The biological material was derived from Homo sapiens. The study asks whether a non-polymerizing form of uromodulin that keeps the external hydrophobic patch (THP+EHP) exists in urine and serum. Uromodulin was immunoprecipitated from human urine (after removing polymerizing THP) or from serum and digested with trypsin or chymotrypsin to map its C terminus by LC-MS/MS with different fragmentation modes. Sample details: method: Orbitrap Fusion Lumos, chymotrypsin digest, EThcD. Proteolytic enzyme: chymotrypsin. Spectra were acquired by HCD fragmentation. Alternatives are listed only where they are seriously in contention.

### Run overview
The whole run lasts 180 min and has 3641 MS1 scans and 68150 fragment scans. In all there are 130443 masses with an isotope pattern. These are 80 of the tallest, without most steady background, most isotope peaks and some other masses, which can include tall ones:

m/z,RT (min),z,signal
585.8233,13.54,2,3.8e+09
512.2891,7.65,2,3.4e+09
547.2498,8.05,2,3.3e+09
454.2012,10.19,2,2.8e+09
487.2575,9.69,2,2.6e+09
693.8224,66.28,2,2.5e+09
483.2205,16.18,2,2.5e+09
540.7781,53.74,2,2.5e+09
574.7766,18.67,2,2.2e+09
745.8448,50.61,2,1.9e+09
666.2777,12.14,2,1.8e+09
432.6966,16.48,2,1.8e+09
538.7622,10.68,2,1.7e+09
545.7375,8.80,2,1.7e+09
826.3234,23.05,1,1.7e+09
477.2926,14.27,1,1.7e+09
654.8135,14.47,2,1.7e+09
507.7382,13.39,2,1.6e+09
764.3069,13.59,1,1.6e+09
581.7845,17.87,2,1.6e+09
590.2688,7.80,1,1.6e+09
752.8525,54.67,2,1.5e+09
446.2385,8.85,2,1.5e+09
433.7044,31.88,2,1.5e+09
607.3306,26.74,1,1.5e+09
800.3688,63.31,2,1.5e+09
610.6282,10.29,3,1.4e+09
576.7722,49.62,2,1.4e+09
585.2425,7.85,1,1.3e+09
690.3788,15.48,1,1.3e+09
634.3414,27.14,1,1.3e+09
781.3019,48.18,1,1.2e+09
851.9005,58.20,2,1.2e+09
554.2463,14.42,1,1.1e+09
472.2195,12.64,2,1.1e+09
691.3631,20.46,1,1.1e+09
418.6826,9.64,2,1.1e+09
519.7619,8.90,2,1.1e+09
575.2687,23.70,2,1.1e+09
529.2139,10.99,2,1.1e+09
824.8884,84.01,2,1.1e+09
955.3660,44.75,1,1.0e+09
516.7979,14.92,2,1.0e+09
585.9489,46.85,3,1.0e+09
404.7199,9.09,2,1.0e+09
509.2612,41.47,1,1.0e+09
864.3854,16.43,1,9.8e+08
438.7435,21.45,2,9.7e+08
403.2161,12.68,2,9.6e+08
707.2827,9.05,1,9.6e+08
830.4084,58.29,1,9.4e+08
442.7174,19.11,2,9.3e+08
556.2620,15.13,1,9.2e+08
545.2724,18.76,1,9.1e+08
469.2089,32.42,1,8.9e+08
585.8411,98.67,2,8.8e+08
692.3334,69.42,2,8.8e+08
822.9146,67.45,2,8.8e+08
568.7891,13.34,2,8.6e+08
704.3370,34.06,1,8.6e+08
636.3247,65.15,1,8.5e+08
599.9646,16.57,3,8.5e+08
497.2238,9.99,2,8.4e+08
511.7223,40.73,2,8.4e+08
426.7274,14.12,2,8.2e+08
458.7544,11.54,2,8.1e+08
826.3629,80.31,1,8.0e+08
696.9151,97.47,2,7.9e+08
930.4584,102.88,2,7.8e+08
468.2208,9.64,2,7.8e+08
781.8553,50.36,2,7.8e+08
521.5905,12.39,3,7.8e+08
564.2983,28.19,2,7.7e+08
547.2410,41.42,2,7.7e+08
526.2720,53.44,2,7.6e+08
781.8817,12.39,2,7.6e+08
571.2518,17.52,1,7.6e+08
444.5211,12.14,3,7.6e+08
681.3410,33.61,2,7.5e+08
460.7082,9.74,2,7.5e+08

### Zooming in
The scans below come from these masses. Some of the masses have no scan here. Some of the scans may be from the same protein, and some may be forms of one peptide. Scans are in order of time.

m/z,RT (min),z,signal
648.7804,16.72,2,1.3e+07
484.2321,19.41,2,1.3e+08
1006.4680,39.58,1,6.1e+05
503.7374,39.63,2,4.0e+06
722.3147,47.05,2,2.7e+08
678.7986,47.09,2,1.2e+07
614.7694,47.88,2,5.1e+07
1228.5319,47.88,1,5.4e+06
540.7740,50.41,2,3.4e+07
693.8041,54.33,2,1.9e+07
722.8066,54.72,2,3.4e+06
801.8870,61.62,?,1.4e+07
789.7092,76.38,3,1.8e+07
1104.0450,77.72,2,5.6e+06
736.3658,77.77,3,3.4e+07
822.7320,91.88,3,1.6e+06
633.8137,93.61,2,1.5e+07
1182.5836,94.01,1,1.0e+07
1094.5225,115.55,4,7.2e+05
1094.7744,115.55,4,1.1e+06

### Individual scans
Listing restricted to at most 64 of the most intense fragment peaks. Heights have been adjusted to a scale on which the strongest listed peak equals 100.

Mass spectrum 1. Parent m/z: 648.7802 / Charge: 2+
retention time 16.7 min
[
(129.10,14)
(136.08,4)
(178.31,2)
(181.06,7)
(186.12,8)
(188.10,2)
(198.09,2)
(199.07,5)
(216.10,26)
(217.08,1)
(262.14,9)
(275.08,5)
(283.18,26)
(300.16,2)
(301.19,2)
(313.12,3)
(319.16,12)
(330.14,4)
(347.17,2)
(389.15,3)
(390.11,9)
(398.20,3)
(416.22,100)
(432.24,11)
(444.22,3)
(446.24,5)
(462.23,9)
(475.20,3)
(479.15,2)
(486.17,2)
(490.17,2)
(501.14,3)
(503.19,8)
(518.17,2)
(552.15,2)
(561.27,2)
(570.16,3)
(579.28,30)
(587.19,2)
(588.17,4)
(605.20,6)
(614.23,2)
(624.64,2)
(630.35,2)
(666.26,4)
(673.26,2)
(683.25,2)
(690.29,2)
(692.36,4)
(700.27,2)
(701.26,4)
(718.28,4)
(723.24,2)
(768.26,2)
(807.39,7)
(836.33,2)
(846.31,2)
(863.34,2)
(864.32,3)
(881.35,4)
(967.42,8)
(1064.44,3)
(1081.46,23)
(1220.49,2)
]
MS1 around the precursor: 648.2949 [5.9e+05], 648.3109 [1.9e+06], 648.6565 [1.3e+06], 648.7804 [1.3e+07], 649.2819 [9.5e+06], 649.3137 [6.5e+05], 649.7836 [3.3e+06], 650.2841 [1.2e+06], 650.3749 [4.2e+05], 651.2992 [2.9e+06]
First choice: SQNC[Carbamidomethyl]DIYPGKD
ID confidence: 0.99
Lower-ranked matches: none
Fragment ions: 136.08 = imm. Y | 186.12 = int(GK) | 188.10 = a(2) | 198.09 = b(2)-H2O | 199.07 = b(2)-NH3 | 216.10 = b(2) | 262.14 = y(2) | 275.08 = int(NC[Carbamidomethyl]) | 283.18 = int(PGK) | 313.12 = b(3)-NH3 | 319.16 = y(3) | 330.14 = b(3) | 389.15 = int(C[Carbamidomethyl]DI) | 390.11 = int(NC[Carbamidomethyl]D) | 398.20 = y(4)-H2O | 416.22 = y(4) | 446.24 = int(YPGK) | 490.17 = b(4) | 503.19 = int(NC[Carbamidomethyl]DI) | 518.17 = int(QNC[Carbamidomethyl]D) | 561.27 = y(5)-H2O | 579.28 = y(5) | 587.19 = b(5)-H2O | 588.17 = b(5)-NH3 | 605.20 = b(5) | 690.29 = a(6) | 692.36 = y(6) | 700.27 = b(6)-H2O | 701.26 = b(6)-NH3 | 718.28 = b(6) | 807.39 = y(7) | 863.34 = b(7)-H2O | 864.32 = b(7)-NH3 | 881.35 = b(7) | 967.42 = y(8) | 1064.44 = y(9)-NH3 | 1081.46 = y(9)

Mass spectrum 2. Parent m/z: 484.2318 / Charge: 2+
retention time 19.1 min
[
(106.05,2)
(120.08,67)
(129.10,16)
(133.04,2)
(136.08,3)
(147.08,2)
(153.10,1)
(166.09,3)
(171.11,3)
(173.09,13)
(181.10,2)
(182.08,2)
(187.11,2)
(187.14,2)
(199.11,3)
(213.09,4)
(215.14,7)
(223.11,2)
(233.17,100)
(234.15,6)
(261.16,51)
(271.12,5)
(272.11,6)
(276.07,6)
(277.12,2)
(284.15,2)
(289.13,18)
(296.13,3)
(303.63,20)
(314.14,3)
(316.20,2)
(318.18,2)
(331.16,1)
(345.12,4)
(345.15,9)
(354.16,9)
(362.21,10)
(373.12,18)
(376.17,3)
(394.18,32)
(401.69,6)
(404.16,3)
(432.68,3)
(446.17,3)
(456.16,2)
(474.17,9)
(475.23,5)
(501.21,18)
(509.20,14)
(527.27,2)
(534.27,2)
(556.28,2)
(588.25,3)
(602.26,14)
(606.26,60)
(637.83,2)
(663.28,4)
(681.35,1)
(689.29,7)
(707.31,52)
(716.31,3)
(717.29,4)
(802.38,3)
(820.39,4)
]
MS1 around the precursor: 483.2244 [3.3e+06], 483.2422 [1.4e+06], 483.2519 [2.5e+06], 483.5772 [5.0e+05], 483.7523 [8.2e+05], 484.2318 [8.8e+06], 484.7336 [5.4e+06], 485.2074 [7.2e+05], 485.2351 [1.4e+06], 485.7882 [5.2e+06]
First choice: FLTPDC[Carbamidomethyl]KS
ID confidence: 0.99
Lower-ranked matches: none
Fragment ions: 106.05 = y(1) | 120.08 = imm. F | 133.04 = imm. C(cam) | 171.11 = int(TP-CO) | 181.10 = int(TP-H2O) | 187.14 = int(LT-CO) | 199.11 = int(TP) | 213.09 = int(PD) | 215.14 = int(LT) | 233.17 = a(2) | 234.15 = y(2) | 261.16 = b(2) | 276.07 = int(DC[Carbamidomethyl]) | 289.13 = int(C[Carbamidomethyl]K) | 296.13 = int(TPD-H2O) | 303.63 = y(5) 2+ | 314.14 = int(TPD) | 345.15 = y(6)-H2O 2+ | 354.16 = y(6) 2+ | 362.21 = b(3) | 373.12 = int(PDC[Carbamidomethyl]) | 376.17 = y(3)-H2O | 394.18 = y(3) | 401.69 = y(7)-H2O 2+ | 404.16 = int(DC[Carbamidomethyl]K) | 474.17 = int(TPDC[Carbamidomethyl]) | 475.23 = parent-H2O 2+ | 501.21 = int(PDC[Carbamidomethyl]K) | 509.20 = y(4) | 556.28 = b(5)-H2O | 588.25 = y(5)-H2O | 606.26 = y(5) | 689.29 = y(6)-H2O | 707.31 = y(6) | 716.31 = b(6)-H2O | 802.38 = y(7)-H2O | 820.39 = y(7)

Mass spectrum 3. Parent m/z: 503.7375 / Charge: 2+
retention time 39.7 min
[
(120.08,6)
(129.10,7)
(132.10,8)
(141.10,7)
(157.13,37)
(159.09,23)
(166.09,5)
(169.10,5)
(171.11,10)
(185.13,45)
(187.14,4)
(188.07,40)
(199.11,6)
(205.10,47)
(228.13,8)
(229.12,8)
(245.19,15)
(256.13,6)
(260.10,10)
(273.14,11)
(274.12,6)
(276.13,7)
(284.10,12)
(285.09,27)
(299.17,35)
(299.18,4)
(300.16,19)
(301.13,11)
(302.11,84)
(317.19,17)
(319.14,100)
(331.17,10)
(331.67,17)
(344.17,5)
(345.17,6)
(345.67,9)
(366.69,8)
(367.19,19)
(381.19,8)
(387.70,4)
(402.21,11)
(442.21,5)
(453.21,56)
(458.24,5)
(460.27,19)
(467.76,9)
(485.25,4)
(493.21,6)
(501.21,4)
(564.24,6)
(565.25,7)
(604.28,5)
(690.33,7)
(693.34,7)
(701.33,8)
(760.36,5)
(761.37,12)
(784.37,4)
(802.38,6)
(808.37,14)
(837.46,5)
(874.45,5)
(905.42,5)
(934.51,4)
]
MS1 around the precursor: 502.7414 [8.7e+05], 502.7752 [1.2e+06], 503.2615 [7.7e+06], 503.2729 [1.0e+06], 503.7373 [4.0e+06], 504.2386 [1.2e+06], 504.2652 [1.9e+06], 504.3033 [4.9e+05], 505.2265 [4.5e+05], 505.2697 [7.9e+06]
First choice: TPDC[Carbamidomethyl]KSLW
ID confidence: 0.99
Lower-ranked matches: none
Fragment ions: 159.09 = imm. W | 171.11 = a(2) | 199.11 = b(2) | 205.10 = y(1) | 453.21 = y(7) 2+ | 693.34 = y(5) | 784.37 = b(7)-H2O | 802.38 = b(7) | 808.37 = y(6) | 905.42 = y(7)

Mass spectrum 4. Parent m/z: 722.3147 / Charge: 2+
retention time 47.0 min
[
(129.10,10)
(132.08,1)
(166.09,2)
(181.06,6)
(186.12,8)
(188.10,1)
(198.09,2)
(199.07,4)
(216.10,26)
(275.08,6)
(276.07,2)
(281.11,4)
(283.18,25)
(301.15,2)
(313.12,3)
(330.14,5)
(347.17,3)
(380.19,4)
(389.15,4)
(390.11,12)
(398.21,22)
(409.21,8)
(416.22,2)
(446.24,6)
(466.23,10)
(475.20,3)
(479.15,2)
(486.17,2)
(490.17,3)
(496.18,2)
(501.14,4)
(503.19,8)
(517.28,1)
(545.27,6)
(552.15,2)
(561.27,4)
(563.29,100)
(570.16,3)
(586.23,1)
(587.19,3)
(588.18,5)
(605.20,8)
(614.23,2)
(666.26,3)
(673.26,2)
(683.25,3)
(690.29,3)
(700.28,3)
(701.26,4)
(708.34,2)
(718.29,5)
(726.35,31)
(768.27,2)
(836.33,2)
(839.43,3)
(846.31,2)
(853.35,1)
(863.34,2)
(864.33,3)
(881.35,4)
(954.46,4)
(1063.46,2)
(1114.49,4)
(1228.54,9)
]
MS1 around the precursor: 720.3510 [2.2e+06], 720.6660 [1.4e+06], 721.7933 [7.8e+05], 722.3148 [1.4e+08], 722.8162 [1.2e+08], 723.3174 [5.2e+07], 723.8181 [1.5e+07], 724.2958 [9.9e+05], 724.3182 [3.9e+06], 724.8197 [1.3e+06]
Against scan 1, the neutral mass is about 147.07 Da heavier. The peaks in common include that scan's b(2), b(3), b(4), b(5), b(6) and b(7). Shifted by that mass: scan 1's y(2) to 409.21 (y(3) here), y(3) to 466.23 (y(4) here), y(4) to 563.29 (y(5) here), y(5) to 726.35 (y(6) here), y(6) to 839.43 (y(7) here).
First choice: SQNC[Carbamidomethyl]DIYPGKDF
ID confidence: 0.99
Lower-ranked matches: none
Fragment ions: 166.09 = y(1) | 186.12 = int(GK) | 188.10 = a(2) | 198.09 = b(2)-H2O | 199.07 = b(2)-NH3 | 216.10 = b(2) | 275.08 = int(NC[Carbamidomethyl]) | 276.07 = int(C[Carbamidomethyl]D) | 281.11 = y(2) | 283.18 = int(PGK) | 301.15 = int(GKD) | 313.12 = b(3)-NH3 | 330.14 = b(3) | 389.15 = int(C[Carbamidomethyl]DI) | 390.11 = int(NC[Carbamidomethyl]D) | 398.21 = int(PGKD) | 409.21 = y(3) | 446.24 = int(YPGK) | 466.23 = y(4) | 490.17 = b(4) | 503.19 = int(NC[Carbamidomethyl]DI) | 545.27 = y(5)-H2O | 563.29 = y(5) | 587.19 = b(5)-H2O | 588.18 = b(5)-NH3 | 605.20 = b(5) | 690.29 = a(6) | 700.28 = b(6)-H2O | 701.26 = b(6)-NH3 | 708.34 = y(6)-H2O | 718.29 = b(6) | 726.35 = y(6) | 839.43 = y(7) | 853.35 = a(7) | 863.34 = b(7)-H2O | 864.33 = b(7)-NH3 | 881.35 = b(7) | 954.46 = y(8) | 1114.49 = y(9) | 1228.54 = y(10)

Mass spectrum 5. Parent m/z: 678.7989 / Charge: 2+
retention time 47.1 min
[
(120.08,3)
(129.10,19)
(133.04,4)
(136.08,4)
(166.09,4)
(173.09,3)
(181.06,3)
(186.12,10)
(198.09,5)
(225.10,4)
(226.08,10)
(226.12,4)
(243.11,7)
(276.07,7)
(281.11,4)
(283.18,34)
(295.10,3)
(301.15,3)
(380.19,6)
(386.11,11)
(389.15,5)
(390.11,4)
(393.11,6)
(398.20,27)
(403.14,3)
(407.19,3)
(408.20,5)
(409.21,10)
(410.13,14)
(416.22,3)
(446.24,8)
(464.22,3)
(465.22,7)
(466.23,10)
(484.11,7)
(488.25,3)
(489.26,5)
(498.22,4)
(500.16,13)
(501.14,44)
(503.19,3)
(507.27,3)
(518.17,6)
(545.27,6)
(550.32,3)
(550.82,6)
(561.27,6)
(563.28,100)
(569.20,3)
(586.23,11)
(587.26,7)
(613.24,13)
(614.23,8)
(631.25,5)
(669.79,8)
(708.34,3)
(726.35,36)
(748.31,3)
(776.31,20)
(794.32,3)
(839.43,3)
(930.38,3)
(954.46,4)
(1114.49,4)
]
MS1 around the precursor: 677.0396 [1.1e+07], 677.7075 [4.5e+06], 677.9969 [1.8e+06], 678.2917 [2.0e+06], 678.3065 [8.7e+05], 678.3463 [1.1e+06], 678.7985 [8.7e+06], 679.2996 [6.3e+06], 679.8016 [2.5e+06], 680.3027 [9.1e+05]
Relative to scan 4, the neutral mass is about 87.03 Da lighter. The peaks in common include that scan's y(2), y(3), y(4), y(5), y(6), y(7), y(8) and y(9). Moved by the same mass: scan 4's b(3) to 243.11 (b(2) here), b(4) to 403.14 (b(3) here), b(5) to 518.17 (b(4) here), b(6) to 631.25 (b(5) here), b(7) to 794.32 (b(6) here).
First choice: QNC[Carbamidomethyl]DIYPGKDF
ID confidence: 0.99
Lower-ranked matches: none
Fragment ions: 120.08 = imm. F | 133.04 = imm. C(cam) | 136.08 = imm. Y | 166.09 = y(1) | 186.12 = int(GK) | 225.10 = b(2)-H2O | 226.08 = b(2)-NH3 | 243.11 = b(2) | 276.07 = int(C[Carbamidomethyl]D) | 281.11 = y(2) | 283.18 = int(PGK) | 301.15 = int(GKD) | 386.11 = b(3)-NH3 | 389.15 = int(C[Carbamidomethyl]DI) | 390.11 = int(NC[Carbamidomethyl]D) | 398.20 = int(PGKD) | 403.14 = b(3) | 409.21 = y(3) | 446.24 = int(YPGK) | 466.23 = y(4) | 500.16 = b(4)-H2O | 501.14 = b(4)-NH3 | 503.19 = int(NC[Carbamidomethyl]DI) | 518.17 = b(4) | 545.27 = y(5)-H2O | 563.28 = y(5) | 587.26 = b(10)-H2O 2+ | 613.24 = b(5)-H2O | 614.23 = b(5)-NH3 | 631.25 = b(5) | 669.79 = parent-H2O 2+ | 708.34 = y(6)-H2O | 726.35 = y(6) | 776.31 = b(6)-H2O | 794.32 = b(6) | 839.43 = y(7) | 930.38 = b(8)-H2O | 954.46 = y(8) | 1114.49 = y(9)

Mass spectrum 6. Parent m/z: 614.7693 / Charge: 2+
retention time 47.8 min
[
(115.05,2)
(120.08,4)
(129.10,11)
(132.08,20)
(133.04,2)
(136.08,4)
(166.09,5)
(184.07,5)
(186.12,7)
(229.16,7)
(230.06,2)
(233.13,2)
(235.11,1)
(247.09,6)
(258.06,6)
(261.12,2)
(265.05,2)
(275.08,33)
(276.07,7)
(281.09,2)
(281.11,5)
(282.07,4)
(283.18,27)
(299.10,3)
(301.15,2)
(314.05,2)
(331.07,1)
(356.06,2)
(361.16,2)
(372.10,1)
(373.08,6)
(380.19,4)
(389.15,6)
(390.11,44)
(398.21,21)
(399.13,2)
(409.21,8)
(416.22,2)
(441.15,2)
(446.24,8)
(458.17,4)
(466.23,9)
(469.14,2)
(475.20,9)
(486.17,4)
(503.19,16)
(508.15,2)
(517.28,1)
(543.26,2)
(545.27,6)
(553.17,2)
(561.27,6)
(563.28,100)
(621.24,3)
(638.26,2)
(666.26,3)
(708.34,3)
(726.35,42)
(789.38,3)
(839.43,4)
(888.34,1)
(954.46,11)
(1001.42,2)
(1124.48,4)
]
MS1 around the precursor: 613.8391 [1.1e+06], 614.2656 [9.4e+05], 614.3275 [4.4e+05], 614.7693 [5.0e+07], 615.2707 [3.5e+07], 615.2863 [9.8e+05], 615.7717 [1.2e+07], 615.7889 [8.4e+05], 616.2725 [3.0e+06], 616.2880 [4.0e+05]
Relative to scan 5, the neutral mass is about 128.06 Da lighter. Recurring here: scan 5's y(1), y(2), y(3), y(4), y(5), y(6), y(7) and y(8). Moved by the same mass: that scan's b(3) to 275.08 (b(2) here), b(4) to 390.11 (b(3) here), b(5) to 503.19 (b(4) here), b(6) to 666.26 (b(5) here).
First choice: NC[Carbamidomethyl]DIYPGKDF
ID confidence: 0.99
Lower-ranked matches: none
Fragment ions: 120.08 = imm. F | 133.04 = imm. C(cam) | 136.08 = imm. Y | 166.09 = y(1) | 186.12 = int(GK) | 233.13 = int(YP-CO) | 247.09 = a(2) | 258.06 = b(2)-NH3 | 261.12 = int(YP) | 275.08 = b(2) | 276.07 = int(C[Carbamidomethyl]D) | 281.11 = y(2) | 283.18 = int(PGK) | 301.15 = int(GKD) | 372.10 = b(3)-H2O | 373.08 = b(3)-NH3 | 389.15 = int(C[Carbamidomethyl]DI) | 390.11 = b(3) | 398.21 = int(PGKD) | 409.21 = y(3) | 446.24 = int(YPGK) | 466.23 = y(4) | 475.20 = a(4) | 486.17 = b(4)-NH3 | 503.19 = b(4) | 545.27 = y(5)-H2O | 563.28 = y(5) | 638.26 = a(5) | 666.26 = b(5) | 708.34 = y(6)-H2O | 726.35 = y(6) | 839.43 = y(7) | 954.46 = y(8)

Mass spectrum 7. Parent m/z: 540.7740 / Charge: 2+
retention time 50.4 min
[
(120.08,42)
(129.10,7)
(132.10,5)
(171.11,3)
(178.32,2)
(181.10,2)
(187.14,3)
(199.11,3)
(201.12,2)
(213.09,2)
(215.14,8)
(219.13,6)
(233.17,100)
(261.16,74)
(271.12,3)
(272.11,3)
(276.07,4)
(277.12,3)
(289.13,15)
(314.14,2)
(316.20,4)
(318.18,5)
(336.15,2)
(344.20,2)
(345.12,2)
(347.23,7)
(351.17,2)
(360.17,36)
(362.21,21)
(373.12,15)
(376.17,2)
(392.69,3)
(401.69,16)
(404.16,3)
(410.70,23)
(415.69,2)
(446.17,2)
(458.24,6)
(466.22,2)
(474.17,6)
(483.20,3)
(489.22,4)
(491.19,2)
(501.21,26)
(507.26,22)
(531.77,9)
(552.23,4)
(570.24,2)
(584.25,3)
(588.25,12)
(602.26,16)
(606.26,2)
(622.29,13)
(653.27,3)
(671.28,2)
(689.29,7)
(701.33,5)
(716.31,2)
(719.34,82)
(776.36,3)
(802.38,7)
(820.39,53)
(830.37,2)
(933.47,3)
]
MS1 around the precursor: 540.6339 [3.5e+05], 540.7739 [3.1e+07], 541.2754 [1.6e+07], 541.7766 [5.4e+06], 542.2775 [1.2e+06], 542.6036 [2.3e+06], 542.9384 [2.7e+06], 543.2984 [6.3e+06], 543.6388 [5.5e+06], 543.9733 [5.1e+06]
Compared with scan 2, this peptide measures about 113.08 Da heavier. Shared peaks include scan 2's b(2) and b(3). Shifted by that mass: that scan's y(1) to 219.13 (y(2) here), y(2) to 347.23 (y(3) here), y(3) to 507.26 (y(4) here), y(4) to 622.29 (y(5) here), y(5) to 719.34 (y(6) here).
First choice: FLTPDC[Carbamidomethyl]KSL
ID confidence: 0.99
Lower-ranked matches: none
Fragment ions: 120.08 = imm. F | 132.10 = y(1) | 171.11 = int(TP-CO) | 181.10 = int(TP-H2O) | 187.14 = int(LT-CO) | 199.11 = int(TP) | 201.12 = y(2)-H2O | 213.09 = int(PD) | 215.14 = int(LT) | 219.13 = y(2) | 233.17 = a(2) | 261.16 = b(2) | 276.07 = int(DC[Carbamidomethyl]) | 289.13 = int(C[Carbamidomethyl]K) | 314.14 = int(TPD) | 344.20 = b(3)-H2O | 347.23 = y(3) | 351.17 = y(6)-H2O 2+ | 360.17 = y(6) 2+ | 362.21 = b(3) | 373.12 = int(PDC[Carbamidomethyl]) | 376.17 = int(C[Carbamidomethyl]KS) | 401.69 = y(7)-H2O 2+ | 404.16 = int(DC[Carbamidomethyl]K) | 410.70 = y(7) 2+ | 458.24 = y(8)-H2O 2+ | 466.22 = b(8)-H2O 2+ | 474.17 = int(TPDC[Carbamidomethyl]) | 491.19 = int(DC[Carbamidomethyl]KS) | 501.21 = int(PDC[Carbamidomethyl]K) | 507.26 = y(4) | 531.77 = parent-H2O 2+ | 588.25 = int(PDC[Carbamidomethyl]KS) | 622.29 = y(5) | 701.33 = y(6)-H2O | 716.31 = b(6)-H2O | 719.34 = y(6) | 802.38 = y(7)-H2O | 820.39 = y(7) | 933.47 = y(8)

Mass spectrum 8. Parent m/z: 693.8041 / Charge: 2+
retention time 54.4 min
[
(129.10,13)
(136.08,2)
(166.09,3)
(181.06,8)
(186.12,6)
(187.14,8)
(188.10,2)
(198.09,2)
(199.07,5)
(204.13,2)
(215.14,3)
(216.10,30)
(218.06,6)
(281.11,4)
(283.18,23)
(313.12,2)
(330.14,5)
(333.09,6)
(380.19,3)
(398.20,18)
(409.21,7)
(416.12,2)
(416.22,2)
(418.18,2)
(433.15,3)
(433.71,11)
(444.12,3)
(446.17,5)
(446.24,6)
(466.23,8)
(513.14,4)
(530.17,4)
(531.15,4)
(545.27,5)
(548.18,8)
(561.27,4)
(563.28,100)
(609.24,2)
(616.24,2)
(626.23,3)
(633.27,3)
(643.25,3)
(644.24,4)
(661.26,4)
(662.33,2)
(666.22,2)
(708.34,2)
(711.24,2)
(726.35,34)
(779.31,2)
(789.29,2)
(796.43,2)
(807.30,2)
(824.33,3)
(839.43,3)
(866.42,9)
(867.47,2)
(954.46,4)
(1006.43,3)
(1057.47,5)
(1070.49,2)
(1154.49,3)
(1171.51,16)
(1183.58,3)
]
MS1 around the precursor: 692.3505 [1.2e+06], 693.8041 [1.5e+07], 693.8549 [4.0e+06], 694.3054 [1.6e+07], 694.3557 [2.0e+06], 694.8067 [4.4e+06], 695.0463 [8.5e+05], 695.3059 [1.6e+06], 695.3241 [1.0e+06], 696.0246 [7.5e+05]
Against scan 4, the neutral mass is about 57.02 Da lighter. Recurring here: scan 4's y(1), y(2), y(3), y(4), y(5), y(6), y(7) and y(8). Moved by the same mass: scan 4's b(4) to 433.15, b(5) to 548.18, b(6) to 661.26, b(7) to 824.33, y(9) to 1057.47.
First choice: SQNCDIYPGKDF
ID confidence: 0.99
Lower-ranked matches: none
Fragment ions: 136.08 = imm. Y | 166.09 = y(1) | 186.12 = int(GK) | 188.10 = a(2) | 198.09 = b(2)-H2O | 199.07 = b(2)-NH3 | 216.10 = b(2) | 218.06 = int(NC) | 281.11 = y(2) | 283.18 = int(PGK) | 313.12 = b(3)-NH3 | 330.14 = b(3) | 333.09 = int(NCD) | 398.20 = int(PGKD) | 409.21 = y(3) | 416.12 = b(4)-NH3 | 433.15 = b(4) | 446.17 = int(NCDI) | 446.24 = int(YPGK) | 466.23 = y(4) | 530.17 = b(5)-H2O | 531.15 = b(5)-NH3 | 545.27 = y(5)-H2O | 548.18 = b(5) | 563.28 = y(5) | 633.27 = a(6) | 643.25 = b(6)-H2O | 644.24 = b(6)-NH3 | 661.26 = b(6) | 708.34 = y(6)-H2O | 726.35 = y(6) | 807.30 = b(7)-NH3 | 824.33 = b(7) | 839.43 = y(7) | 954.46 = y(8) | 1057.47 = y(9) | 1154.49 = y(10)-NH3 | 1171.51 = y(10)

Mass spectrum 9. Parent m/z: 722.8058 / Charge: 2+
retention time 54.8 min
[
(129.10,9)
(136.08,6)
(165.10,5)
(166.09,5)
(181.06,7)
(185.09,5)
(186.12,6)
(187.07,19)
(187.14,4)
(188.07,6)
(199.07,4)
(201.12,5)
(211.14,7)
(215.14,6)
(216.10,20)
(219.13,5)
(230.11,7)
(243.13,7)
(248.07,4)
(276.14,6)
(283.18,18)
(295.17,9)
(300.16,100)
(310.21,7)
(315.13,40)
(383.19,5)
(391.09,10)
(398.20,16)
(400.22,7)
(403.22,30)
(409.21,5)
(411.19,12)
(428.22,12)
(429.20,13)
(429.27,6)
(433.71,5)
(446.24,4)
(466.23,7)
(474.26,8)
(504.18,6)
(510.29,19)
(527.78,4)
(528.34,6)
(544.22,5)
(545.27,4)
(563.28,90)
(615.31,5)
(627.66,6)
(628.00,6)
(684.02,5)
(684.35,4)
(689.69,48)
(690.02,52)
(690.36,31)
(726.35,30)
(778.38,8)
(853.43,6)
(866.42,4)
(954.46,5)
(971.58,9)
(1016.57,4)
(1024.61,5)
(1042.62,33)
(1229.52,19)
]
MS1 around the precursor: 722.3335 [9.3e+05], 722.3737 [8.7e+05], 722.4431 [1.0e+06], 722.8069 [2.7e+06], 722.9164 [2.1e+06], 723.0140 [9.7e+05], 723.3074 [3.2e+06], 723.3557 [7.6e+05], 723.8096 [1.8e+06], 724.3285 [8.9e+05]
Against scan 4, this peptide measures about 0.98 Da heavier. The peaks in common include scan 4's b(2), y(1), y(3), y(4), y(5), y(6) and y(8). Shifted by that mass: scan 4's y(10) to 1229.52.
First choice: SQN[Deamidated]C[Carbamidomethyl]DIYPGKDF
ID confidence: 0.99
Lower-ranked matches: none
Fragment ions: 136.08 = imm. Y | 166.09 = y(1) | 199.07 = b(2)-NH3 | 216.10 = b(2) | 283.18 = int(PGK) | 391.09 = int(N[Deamidated]C[Carbamidomethyl]D) | 398.20 = int(PGKD) | 409.21 = y(3) | 446.24 = int(YPGK) | 466.23 = y(4) | 504.18 = int(N[Deamidated]C[Carbamidomethyl]DI) | 545.27 = y(5)-H2O | 563.28 = y(5) | 726.35 = y(6) | 954.46 = y(8) | 1229.52 = y(10)

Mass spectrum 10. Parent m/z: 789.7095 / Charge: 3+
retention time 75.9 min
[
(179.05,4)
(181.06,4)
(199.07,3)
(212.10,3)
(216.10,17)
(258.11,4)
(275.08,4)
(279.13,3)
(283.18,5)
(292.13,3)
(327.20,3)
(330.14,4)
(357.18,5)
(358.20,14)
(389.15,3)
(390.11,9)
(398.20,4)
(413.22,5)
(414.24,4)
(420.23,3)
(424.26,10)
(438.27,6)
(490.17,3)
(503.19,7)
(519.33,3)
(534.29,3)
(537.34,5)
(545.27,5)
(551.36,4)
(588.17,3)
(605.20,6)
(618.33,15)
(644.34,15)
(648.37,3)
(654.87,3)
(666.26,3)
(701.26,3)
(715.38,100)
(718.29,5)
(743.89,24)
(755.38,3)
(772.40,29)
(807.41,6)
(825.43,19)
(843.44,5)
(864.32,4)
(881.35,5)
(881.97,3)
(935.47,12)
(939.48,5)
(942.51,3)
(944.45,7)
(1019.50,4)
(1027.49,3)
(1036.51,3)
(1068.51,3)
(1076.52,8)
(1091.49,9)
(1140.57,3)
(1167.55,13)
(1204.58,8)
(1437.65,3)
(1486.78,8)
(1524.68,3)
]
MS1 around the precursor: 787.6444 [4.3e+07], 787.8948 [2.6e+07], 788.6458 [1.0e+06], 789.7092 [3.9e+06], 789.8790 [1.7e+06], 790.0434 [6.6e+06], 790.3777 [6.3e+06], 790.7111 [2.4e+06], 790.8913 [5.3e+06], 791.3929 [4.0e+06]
Relative to scan 4, this peptide measures about 923.49 Da heavier. The peaks in common include scan 4's b(2), b(3), b(4), b(5), b(6) and b(7). Shifted by that mass: that scan's y(5) to 1486.78 (y(13) here).
First choice: SQNC[Carbamidomethyl]DIYPGKDFVQPPTKIC[Carbamidomethyl]
ID confidence: 0.99
Lower-ranked matches: none
Fragment ions: 179.05 = y(1) | 199.07 = b(2)-NH3 | 216.10 = b(2) | 275.08 = int(NC[Carbamidomethyl]) | 283.18 = int(PGK) | 292.13 = y(2) | 327.20 = int(PTK) | 330.14 = b(3) | 358.20 = y(6) 2+ | 389.15 = int(C[Carbamidomethyl]DI) | 390.11 = int(NC[Carbamidomethyl]D) | 398.20 = int(PGKD) | 413.22 = y(7)-H2O 2+ | 420.23 = y(3) | 424.26 = int(PPTK) | 490.17 = b(4) | 503.19 = int(NC[Carbamidomethyl]DI) | 537.34 = int(PPTKI) | 545.27 = int(PGKDF) | 588.17 = b(5)-NH3 | 605.20 = b(5) | 618.33 = y(5) | 644.34 = int(PGKDFV) | 701.26 = b(6)-NH3 | 715.38 = y(6) | 718.29 = b(6) | 743.89 = y(13) 2+ | 825.43 = y(14) 2+ | 843.44 = y(7) | 864.32 = b(7)-NH3 | 881.35 = b(7) | 881.97 = y(15) 2+ | 939.48 = y(16) 2+ | 942.51 = y(8) | 1019.50 = y(17) 2+ | 1076.52 = y(18) 2+ | 1486.78 = y(13) | 1524.68 = b(13)

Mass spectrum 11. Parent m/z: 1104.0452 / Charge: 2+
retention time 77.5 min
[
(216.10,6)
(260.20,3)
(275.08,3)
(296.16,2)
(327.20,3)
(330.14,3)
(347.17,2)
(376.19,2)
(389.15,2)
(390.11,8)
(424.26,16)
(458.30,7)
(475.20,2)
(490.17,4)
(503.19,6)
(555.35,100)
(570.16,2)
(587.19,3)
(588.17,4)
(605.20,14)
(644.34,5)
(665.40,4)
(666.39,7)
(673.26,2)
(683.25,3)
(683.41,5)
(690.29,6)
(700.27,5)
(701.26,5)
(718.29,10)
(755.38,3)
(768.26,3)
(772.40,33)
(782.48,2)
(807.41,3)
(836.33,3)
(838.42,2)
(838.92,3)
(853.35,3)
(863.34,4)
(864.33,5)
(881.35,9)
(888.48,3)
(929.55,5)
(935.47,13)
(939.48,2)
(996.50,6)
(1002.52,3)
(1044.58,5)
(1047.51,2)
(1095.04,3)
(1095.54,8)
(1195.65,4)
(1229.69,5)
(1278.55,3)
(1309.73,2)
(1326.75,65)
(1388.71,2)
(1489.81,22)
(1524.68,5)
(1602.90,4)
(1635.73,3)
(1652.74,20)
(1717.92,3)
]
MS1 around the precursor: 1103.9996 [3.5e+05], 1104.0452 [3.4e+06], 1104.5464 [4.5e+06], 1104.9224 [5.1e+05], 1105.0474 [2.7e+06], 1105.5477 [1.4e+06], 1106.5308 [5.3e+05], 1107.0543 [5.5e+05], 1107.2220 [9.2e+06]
Compared with scan 10, the neutral mass is about 160.03 Da lighter. Shared peaks include scan 10's b(2), b(3), b(4), b(5), b(6), b(7) and b(13). Shifted by that mass: that scan's y(3) to 260.20 (y(2) here), y(5) to 458.30 (y(4) here), y(6) to 555.35 (y(5) here), y(7) to 683.41 (y(6) here), y(8) to 782.48 (y(7) here).
First choice: SQNC[Carbamidomethyl]DIYPGKDFVQPPTKI
ID confidence: 0.99
Lower-ranked matches: none
Fragment ions: 216.10 = b(2) | 260.20 = y(2) | 275.08 = int(NC[Carbamidomethyl]) | 296.16 = int(PPT) | 327.20 = int(PTK) | 330.14 = b(3) | 389.15 = int(C[Carbamidomethyl]DI) | 390.11 = int(NC[Carbamidomethyl]D) | 424.26 = int(PPTK) | 458.30 = y(4) | 490.17 = b(4) | 503.19 = int(NC[Carbamidomethyl]DI) | 555.35 = y(5) | 587.19 = b(5)-H2O | 588.17 = b(5)-NH3 | 605.20 = b(5) | 644.34 = int(PGKDFV) | 665.40 = y(6)-H2O | 666.39 = y(6)-NH3 | 683.41 = y(6) | 690.29 = a(6) | 700.27 = b(6)-H2O | 701.26 = b(6)-NH3 | 718.29 = b(6) | 782.48 = y(7) | 853.35 = a(7) | 863.34 = b(7)-H2O | 864.33 = b(7)-NH3 | 881.35 = b(7) | 929.55 = y(8) | 939.48 = y(16) 2+ | 996.50 = y(17) 2+ | 1044.58 = y(9) | 1095.04 = parent-H2O 2+ | 1095.54 = parent-NH3 2+ | 1229.69 = y(11) | 1278.55 = b(11) | 1309.73 = y(12)-NH3 | 1326.75 = y(12) | 1489.81 = y(13) | 1524.68 = b(13) | 1602.90 = y(14) | 1635.73 = b(14)-NH3 | 1652.74 = b(14) | 1717.92 = y(15)

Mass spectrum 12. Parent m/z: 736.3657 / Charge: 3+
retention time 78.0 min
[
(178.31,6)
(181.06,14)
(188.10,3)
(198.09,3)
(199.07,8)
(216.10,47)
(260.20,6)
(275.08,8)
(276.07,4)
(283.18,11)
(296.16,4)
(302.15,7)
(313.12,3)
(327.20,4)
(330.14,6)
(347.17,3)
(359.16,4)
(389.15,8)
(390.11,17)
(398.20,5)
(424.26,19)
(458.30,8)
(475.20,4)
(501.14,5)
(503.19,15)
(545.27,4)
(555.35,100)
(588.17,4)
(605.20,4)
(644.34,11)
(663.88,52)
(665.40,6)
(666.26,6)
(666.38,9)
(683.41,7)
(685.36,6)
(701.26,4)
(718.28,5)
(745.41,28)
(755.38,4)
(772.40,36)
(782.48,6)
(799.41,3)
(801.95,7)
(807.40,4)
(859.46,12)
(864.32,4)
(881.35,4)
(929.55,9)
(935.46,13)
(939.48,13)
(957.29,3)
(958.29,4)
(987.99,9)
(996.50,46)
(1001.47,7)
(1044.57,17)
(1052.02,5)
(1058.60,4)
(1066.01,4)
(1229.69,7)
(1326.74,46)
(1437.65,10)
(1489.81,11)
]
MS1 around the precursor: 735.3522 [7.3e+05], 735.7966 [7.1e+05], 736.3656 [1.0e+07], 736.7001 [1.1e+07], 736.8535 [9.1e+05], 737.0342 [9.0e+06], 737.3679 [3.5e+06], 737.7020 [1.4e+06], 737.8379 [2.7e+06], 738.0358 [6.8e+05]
The same neutral mass as scan 11, in a different charge state. The peaks in common include that scan's y(7), y(8), y(9), y(11), y(12), y(13), y(16) 2+ and y(17) 2+.
First choice: SQNC[Carbamidomethyl]DIYPGKDFVQPPTKI
ID confidence: 0.99
Lower-ranked matches: none
Fragment ions: 188.10 = a(2) | 198.09 = b(2)-H2O | 199.07 = b(2)-NH3 | 216.10 = b(2) | 260.20 = y(2) | 275.08 = int(NC[Carbamidomethyl]) | 276.07 = int(C[Carbamidomethyl]D) | 283.18 = int(PGK) | 296.16 = int(PPT) | 313.12 = b(3)-NH3 | 327.20 = int(PTK) | 330.14 = b(3) | 389.15 = int(C[Carbamidomethyl]DI) | 390.11 = int(NC[Carbamidomethyl]D) | 398.20 = int(PGKD) | 424.26 = int(PPTK) | 458.30 = y(4) | 503.19 = int(NC[Carbamidomethyl]DI) | 545.27 = int(PGKDF) | 555.35 = y(5) | 588.17 = b(5)-NH3 | 605.20 = b(5) | 644.34 = int(PGKDFV) | 663.88 = y(12) 2+ | 665.40 = y(6)-H2O | 666.38 = y(6)-NH3 | 683.41 = y(6) | 701.26 = b(6)-NH3 | 718.28 = b(6) | 745.41 = y(13) 2+ | 782.48 = y(7) | 801.95 = y(14) 2+ | 859.46 = y(15) 2+ | 864.32 = b(7)-NH3 | 881.35 = b(7) | 929.55 = y(8) | 939.48 = y(16) 2+ | 987.99 = y(17)-NH3 2+ | 996.50 = y(17) 2+ | 1044.57 = y(9) | 1052.02 = y(18)-NH3 2+ | 1229.69 = y(11) | 1326.74 = y(12) | 1489.81 = y(13)

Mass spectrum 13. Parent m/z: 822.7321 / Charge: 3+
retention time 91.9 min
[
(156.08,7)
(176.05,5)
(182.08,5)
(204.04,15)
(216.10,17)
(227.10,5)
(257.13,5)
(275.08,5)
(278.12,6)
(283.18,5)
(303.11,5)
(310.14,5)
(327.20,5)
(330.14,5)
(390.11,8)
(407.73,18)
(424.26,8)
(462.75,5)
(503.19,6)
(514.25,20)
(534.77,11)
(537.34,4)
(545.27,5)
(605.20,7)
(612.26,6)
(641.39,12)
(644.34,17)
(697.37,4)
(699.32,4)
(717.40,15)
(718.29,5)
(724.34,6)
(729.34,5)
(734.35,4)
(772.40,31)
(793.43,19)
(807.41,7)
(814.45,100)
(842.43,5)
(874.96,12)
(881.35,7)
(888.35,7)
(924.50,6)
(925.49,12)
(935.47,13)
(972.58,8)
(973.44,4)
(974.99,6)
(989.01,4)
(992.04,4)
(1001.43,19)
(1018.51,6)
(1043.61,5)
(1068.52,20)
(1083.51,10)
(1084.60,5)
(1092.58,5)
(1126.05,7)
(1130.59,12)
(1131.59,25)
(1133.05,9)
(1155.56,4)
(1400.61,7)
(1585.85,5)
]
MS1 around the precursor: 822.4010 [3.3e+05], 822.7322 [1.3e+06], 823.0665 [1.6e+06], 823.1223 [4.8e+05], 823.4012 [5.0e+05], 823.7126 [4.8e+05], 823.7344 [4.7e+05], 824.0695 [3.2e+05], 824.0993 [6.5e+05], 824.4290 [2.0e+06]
Relative to scan 10, the neutral mass is about 99.07 Da heavier. The peaks in common include that scan's b(2), b(3), b(5), b(6) and b(7). Shifted by that mass, divided by the ion's charge: that scan's y(1) to 278.12 (y(2) here), y(5) to 717.40 (y(6) here), y(6) to 814.45 (y(7) here), y(6) 2+ to 407.73 (y(7) 2+ here), y(13) to 1585.85 (y(14) here).
First choice: SQNC[Carbamidomethyl]DIYPGKDFVQPPTKIC[Carbamidomethyl]V
ID confidence: 0.90
Lower-ranked matches: none
Fragment ions: 216.10 = b(2) | 278.12 = y(2) | 283.18 = int(PGK) | 327.20 = int(PTK) | 330.14 = b(3) | 390.11 = int(NC[Carbamidomethyl]D) | 407.73 = y(7) 2+ | 424.26 = int(PPTK) | 462.75 = y(8)-H2O 2+ | 503.19 = int(NC[Carbamidomethyl]DI) | 537.34 = int(PPTKI) | 545.27 = int(PGKDF) | 605.20 = b(5) | 644.34 = int(PGKDFV) | 697.37 = int(PPTKIC[Carbamidomethyl]) | 717.40 = y(6) | 718.29 = b(6) | 793.43 = y(14) 2+ | 814.45 = y(7) | 874.96 = y(15) 2+ | 881.35 = b(7) | 924.50 = y(8)-H2O | 925.49 = y(8)-NH3 | 989.01 = y(17) 2+ | 1126.05 = y(19) 2+ | 1585.85 = y(14)

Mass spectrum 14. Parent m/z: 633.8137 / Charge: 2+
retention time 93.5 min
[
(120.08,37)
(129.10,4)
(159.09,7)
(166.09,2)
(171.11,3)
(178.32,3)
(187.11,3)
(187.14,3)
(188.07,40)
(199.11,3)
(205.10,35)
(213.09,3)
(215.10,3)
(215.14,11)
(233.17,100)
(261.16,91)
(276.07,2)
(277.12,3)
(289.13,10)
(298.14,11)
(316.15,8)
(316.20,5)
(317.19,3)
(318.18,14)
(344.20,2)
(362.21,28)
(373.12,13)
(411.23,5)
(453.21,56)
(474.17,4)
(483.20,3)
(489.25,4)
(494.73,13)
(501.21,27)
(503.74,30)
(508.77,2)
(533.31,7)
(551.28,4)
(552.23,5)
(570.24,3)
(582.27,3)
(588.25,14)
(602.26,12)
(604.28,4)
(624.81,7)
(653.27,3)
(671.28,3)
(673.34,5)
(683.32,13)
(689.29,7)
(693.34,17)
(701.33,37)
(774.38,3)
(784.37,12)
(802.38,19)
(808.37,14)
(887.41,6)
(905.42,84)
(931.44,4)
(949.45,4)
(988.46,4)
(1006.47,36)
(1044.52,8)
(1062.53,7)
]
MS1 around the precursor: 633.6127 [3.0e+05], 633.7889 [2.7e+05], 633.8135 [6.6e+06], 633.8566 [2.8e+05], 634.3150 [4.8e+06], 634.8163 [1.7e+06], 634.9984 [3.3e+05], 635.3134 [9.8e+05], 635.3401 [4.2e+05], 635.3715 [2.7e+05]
Relative to scan 7, this peptide measures about 186.08 Da heavier. Shared peaks include scan 7's b(2) and b(3). Shifted by that mass: that scan's y(1) to 318.18 (y(2) here), y(3) to 533.31 (y(4) here), y(4) to 693.34 (y(5) here), y(5) to 808.37 (y(6) here), y(6) to 905.42 (y(7) here).
First choice: FLTPDC[Carbamidomethyl]KSLW
ID confidence: 0.99
Lower-ranked matches: none
Fragment ions: 120.08 = imm. F | 159.09 = imm. W | 171.11 = int(TP-CO) | 187.14 = int(LT-CO) | 199.11 = int(TP) | 205.10 = y(1) | 213.09 = int(PD) | 215.14 = int(LT) | 233.17 = a(2) | 261.16 = b(2) | 276.07 = int(DC[Carbamidomethyl]) | 289.13 = int(C[Carbamidomethyl]K) | 318.18 = y(2) | 344.20 = b(3)-H2O | 362.21 = b(3) | 373.12 = int(PDC[Carbamidomethyl]) | 453.21 = y(7) 2+ | 474.17 = int(TPDC[Carbamidomethyl]) | 489.25 = int(C[Carbamidomethyl]KSL) | 494.73 = y(8)-H2O 2+ | 501.21 = int(PDC[Carbamidomethyl]K) | 503.74 = y(8) 2+ | 533.31 = y(4) | 551.28 = y(9)-H2O 2+ | 588.25 = int(PDC[Carbamidomethyl]KS) | 624.81 = parent-H2O 2+ | 693.34 = y(5) | 701.33 = int(PDC[Carbamidomethyl]KSL) | 808.37 = y(6) | 887.41 = y(7)-H2O | 905.42 = y(7) | 931.44 = b(8)-H2O | 949.45 = b(8) | 988.46 = y(8)-H2O | 1006.47 = y(8) | 1044.52 = b(9)-H2O | 1062.53 = b(9)

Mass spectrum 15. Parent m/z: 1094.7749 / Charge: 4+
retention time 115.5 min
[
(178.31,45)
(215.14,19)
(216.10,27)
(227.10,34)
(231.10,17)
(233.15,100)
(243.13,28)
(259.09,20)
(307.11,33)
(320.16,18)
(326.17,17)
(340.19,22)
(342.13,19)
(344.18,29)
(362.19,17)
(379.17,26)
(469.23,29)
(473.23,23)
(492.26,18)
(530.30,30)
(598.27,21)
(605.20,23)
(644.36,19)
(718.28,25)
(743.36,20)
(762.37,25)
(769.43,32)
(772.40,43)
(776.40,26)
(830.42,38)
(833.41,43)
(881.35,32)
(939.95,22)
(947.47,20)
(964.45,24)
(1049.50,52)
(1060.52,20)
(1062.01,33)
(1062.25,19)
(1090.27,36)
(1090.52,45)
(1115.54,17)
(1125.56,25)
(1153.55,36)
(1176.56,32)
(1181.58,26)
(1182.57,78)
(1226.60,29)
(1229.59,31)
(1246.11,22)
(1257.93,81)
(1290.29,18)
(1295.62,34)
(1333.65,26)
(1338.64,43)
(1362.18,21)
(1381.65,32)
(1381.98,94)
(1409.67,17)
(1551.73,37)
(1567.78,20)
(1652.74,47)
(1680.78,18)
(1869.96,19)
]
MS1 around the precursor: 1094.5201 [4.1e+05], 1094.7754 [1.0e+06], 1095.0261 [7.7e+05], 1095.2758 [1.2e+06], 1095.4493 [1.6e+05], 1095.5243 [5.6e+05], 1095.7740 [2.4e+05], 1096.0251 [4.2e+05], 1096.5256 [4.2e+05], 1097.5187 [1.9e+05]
First choice: SQNC[Carbamidomethyl]DIYPGKDFVQPPTKIC[Carbamidomethyl]VGC[Carbamidomethyl]PRDIPTNSPELEETL with an M+1 precursor
ID confidence: 0.90
Lower-ranked matches: none
Fragment ions: 215.14 = y(2)-H2O | 216.10 = b(2) | 227.10 = int(PE) | 231.10 = int(ET) | 233.15 = y(2) | 243.13 = int(EL) | 259.09 = int(EE) | 326.17 = int(DIP) | 340.19 = int(PEL) | 344.18 = y(3)-H2O | 362.19 = y(3) | 469.23 = int(PELE) | 473.23 = y(4)-H2O | 598.27 = int(PELEE) | 605.20 = b(5) | 718.28 = b(6) | 830.42 = y(7) | 881.35 = b(7) | 1049.50 = b(27) 3+ | 1090.27 = parent-NH3 4+ | 1090.52 = parent-NH3 4+ iso1 | 1115.54 = b(29) 3+ | 1153.55 = b(30) 3+ | 1182.57 = b(31) 3+ | 1229.59 = y(11) | 1257.93 = b(33) 3+ | 1295.62 = b(34) 3+ | 1338.64 = b(35) 3+ | 1362.18 = y(24) 2+ | 1381.65 = b(24) 2+ | 1652.74 = b(14)

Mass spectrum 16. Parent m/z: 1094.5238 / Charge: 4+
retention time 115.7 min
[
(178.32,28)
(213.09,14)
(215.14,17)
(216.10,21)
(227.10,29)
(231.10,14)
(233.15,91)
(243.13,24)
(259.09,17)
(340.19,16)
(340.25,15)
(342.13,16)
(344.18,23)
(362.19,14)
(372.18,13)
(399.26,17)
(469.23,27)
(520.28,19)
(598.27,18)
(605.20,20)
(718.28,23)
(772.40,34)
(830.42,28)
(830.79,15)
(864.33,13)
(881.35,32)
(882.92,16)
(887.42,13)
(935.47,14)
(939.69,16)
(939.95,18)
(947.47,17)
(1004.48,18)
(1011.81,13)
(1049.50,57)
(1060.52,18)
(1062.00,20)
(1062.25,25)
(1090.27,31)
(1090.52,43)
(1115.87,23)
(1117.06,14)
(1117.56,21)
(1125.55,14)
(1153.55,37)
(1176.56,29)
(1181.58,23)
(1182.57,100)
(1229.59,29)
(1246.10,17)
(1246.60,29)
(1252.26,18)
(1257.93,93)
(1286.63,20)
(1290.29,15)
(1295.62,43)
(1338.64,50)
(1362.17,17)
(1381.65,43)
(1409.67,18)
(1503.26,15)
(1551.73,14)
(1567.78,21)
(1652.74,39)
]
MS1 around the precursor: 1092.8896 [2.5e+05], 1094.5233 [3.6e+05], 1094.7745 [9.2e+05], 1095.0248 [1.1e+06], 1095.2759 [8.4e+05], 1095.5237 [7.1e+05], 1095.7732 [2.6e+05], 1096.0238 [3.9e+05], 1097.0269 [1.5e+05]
Relative to scan 13, this peptide measures about 1908.89 Da heavier. Recurring here: that scan's b(2), b(5), b(6) and b(7). Moved by the same mass, divided by the ion's charge: that scan's y(7) 2+ to 1362.17 (y(24) 2+ here).
First choice: SQNC[Carbamidomethyl]DIYPGKDFVQPPTKIC[Carbamidomethyl]VGC[Carbamidomethyl]PRDIPTNSPELEETL
ID confidence: 0.90
Lower-ranked matches: none
Fragment ions: 213.09 = int(ET-H2O) | 215.14 = y(2)-H2O | 216.10 = b(2) | 227.10 = int(PE) | 231.10 = int(ET) | 233.15 = y(2) | 243.13 = int(EL) | 259.09 = int(EE) | 340.19 = int(PEL) | 344.18 = y(3)-H2O | 362.19 = y(3) | 372.18 = int(ELE) | 469.23 = int(PELE) | 598.27 = int(PELEE) | 605.20 = b(5) | 718.28 = b(6) | 830.42 = y(7) | 864.33 = b(7)-NH3 | 881.35 = b(7) | 1011.81 = b(26) 3+ | 1049.50 = b(27) 3+ | 1090.27 = parent-NH3 4+ | 1090.52 = parent-NH3 4+ iso1 | 1153.55 = b(30) 3+ | 1182.57 = b(31) 3+ | 1229.59 = y(11) | 1257.93 = b(33) 3+ | 1295.62 = b(34) 3+ | 1338.64 = b(35) 3+ | 1362.17 = y(24) 2+ | 1381.65 = b(24) 2+ | 1652.74 = b(14)

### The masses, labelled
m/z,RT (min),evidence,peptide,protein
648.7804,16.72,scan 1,SQNC[Carbamidomethyl]DIYPGKD,KNG1
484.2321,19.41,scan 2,FLTPDC[Carbamidomethyl]KS,KNG1
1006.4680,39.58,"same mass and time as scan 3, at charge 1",TPDC[Carbamidomethyl]KSLW,KNG1
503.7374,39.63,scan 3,TPDC[Carbamidomethyl]KSLW,KNG1
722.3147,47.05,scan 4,SQNC[Carbamidomethyl]DIYPGKDF,KNG1
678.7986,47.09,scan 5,QNC[Carbamidomethyl]DIYPGKDF,KNG1
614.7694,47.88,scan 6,NC[Carbamidomethyl]DIYPGKDF,KNG1
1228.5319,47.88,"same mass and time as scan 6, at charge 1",NC[Carbamidomethyl]DIYPGKDF,KNG1
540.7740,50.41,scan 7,FLTPDC[Carbamidomethyl]KSL,KNG1
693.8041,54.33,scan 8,SQNCDIYPGKDF,KNG1
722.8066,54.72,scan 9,SQN[Deamidated]C[Carbamidomethyl]DIYPGKDF,KNG1
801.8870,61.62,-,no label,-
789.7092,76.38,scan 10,SQNC[Carbamidomethyl]DIYPGKDFVQPPTKIC[Carbamidomethyl],KNG1
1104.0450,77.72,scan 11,SQNC[Carbamidomethyl]DIYPGKDFVQPPTKI,KNG1
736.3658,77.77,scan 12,SQNC[Carbamidomethyl]DIYPGKDFVQPPTKI,KNG1
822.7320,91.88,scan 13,SQNC[Carbamidomethyl]DIYPGKDFVQPPTKIC[Carbamidomethyl]V,KNG1
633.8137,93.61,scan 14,FLTPDC[Carbamidomethyl]KSLW,KNG1
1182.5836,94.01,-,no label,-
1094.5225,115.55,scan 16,SQNC[Carbamidomethyl]DIYPGKDFVQPPTKIC[Carbamidomethyl]VGC[Carbamidomethyl]PRDIPTNSPELEETL,KNG1
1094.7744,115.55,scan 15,SQNC[Carbamidomethyl]DIYPGKDFVQPPTKIC[Carbamidomethyl]VGC[Carbamidomethyl]PRDIPTNSPELEETL with an M+1 precursor,KNG1

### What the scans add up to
- Scans 1, 2, 3, 4, 5, 6, 7, 8, 9, 10, 11, 12, 13, 14, 15 and 16: 12 peptides of Kininogen-1 (KNG1, P01042). These scans cover residues 213-222 and 245-282 of its 644 residues.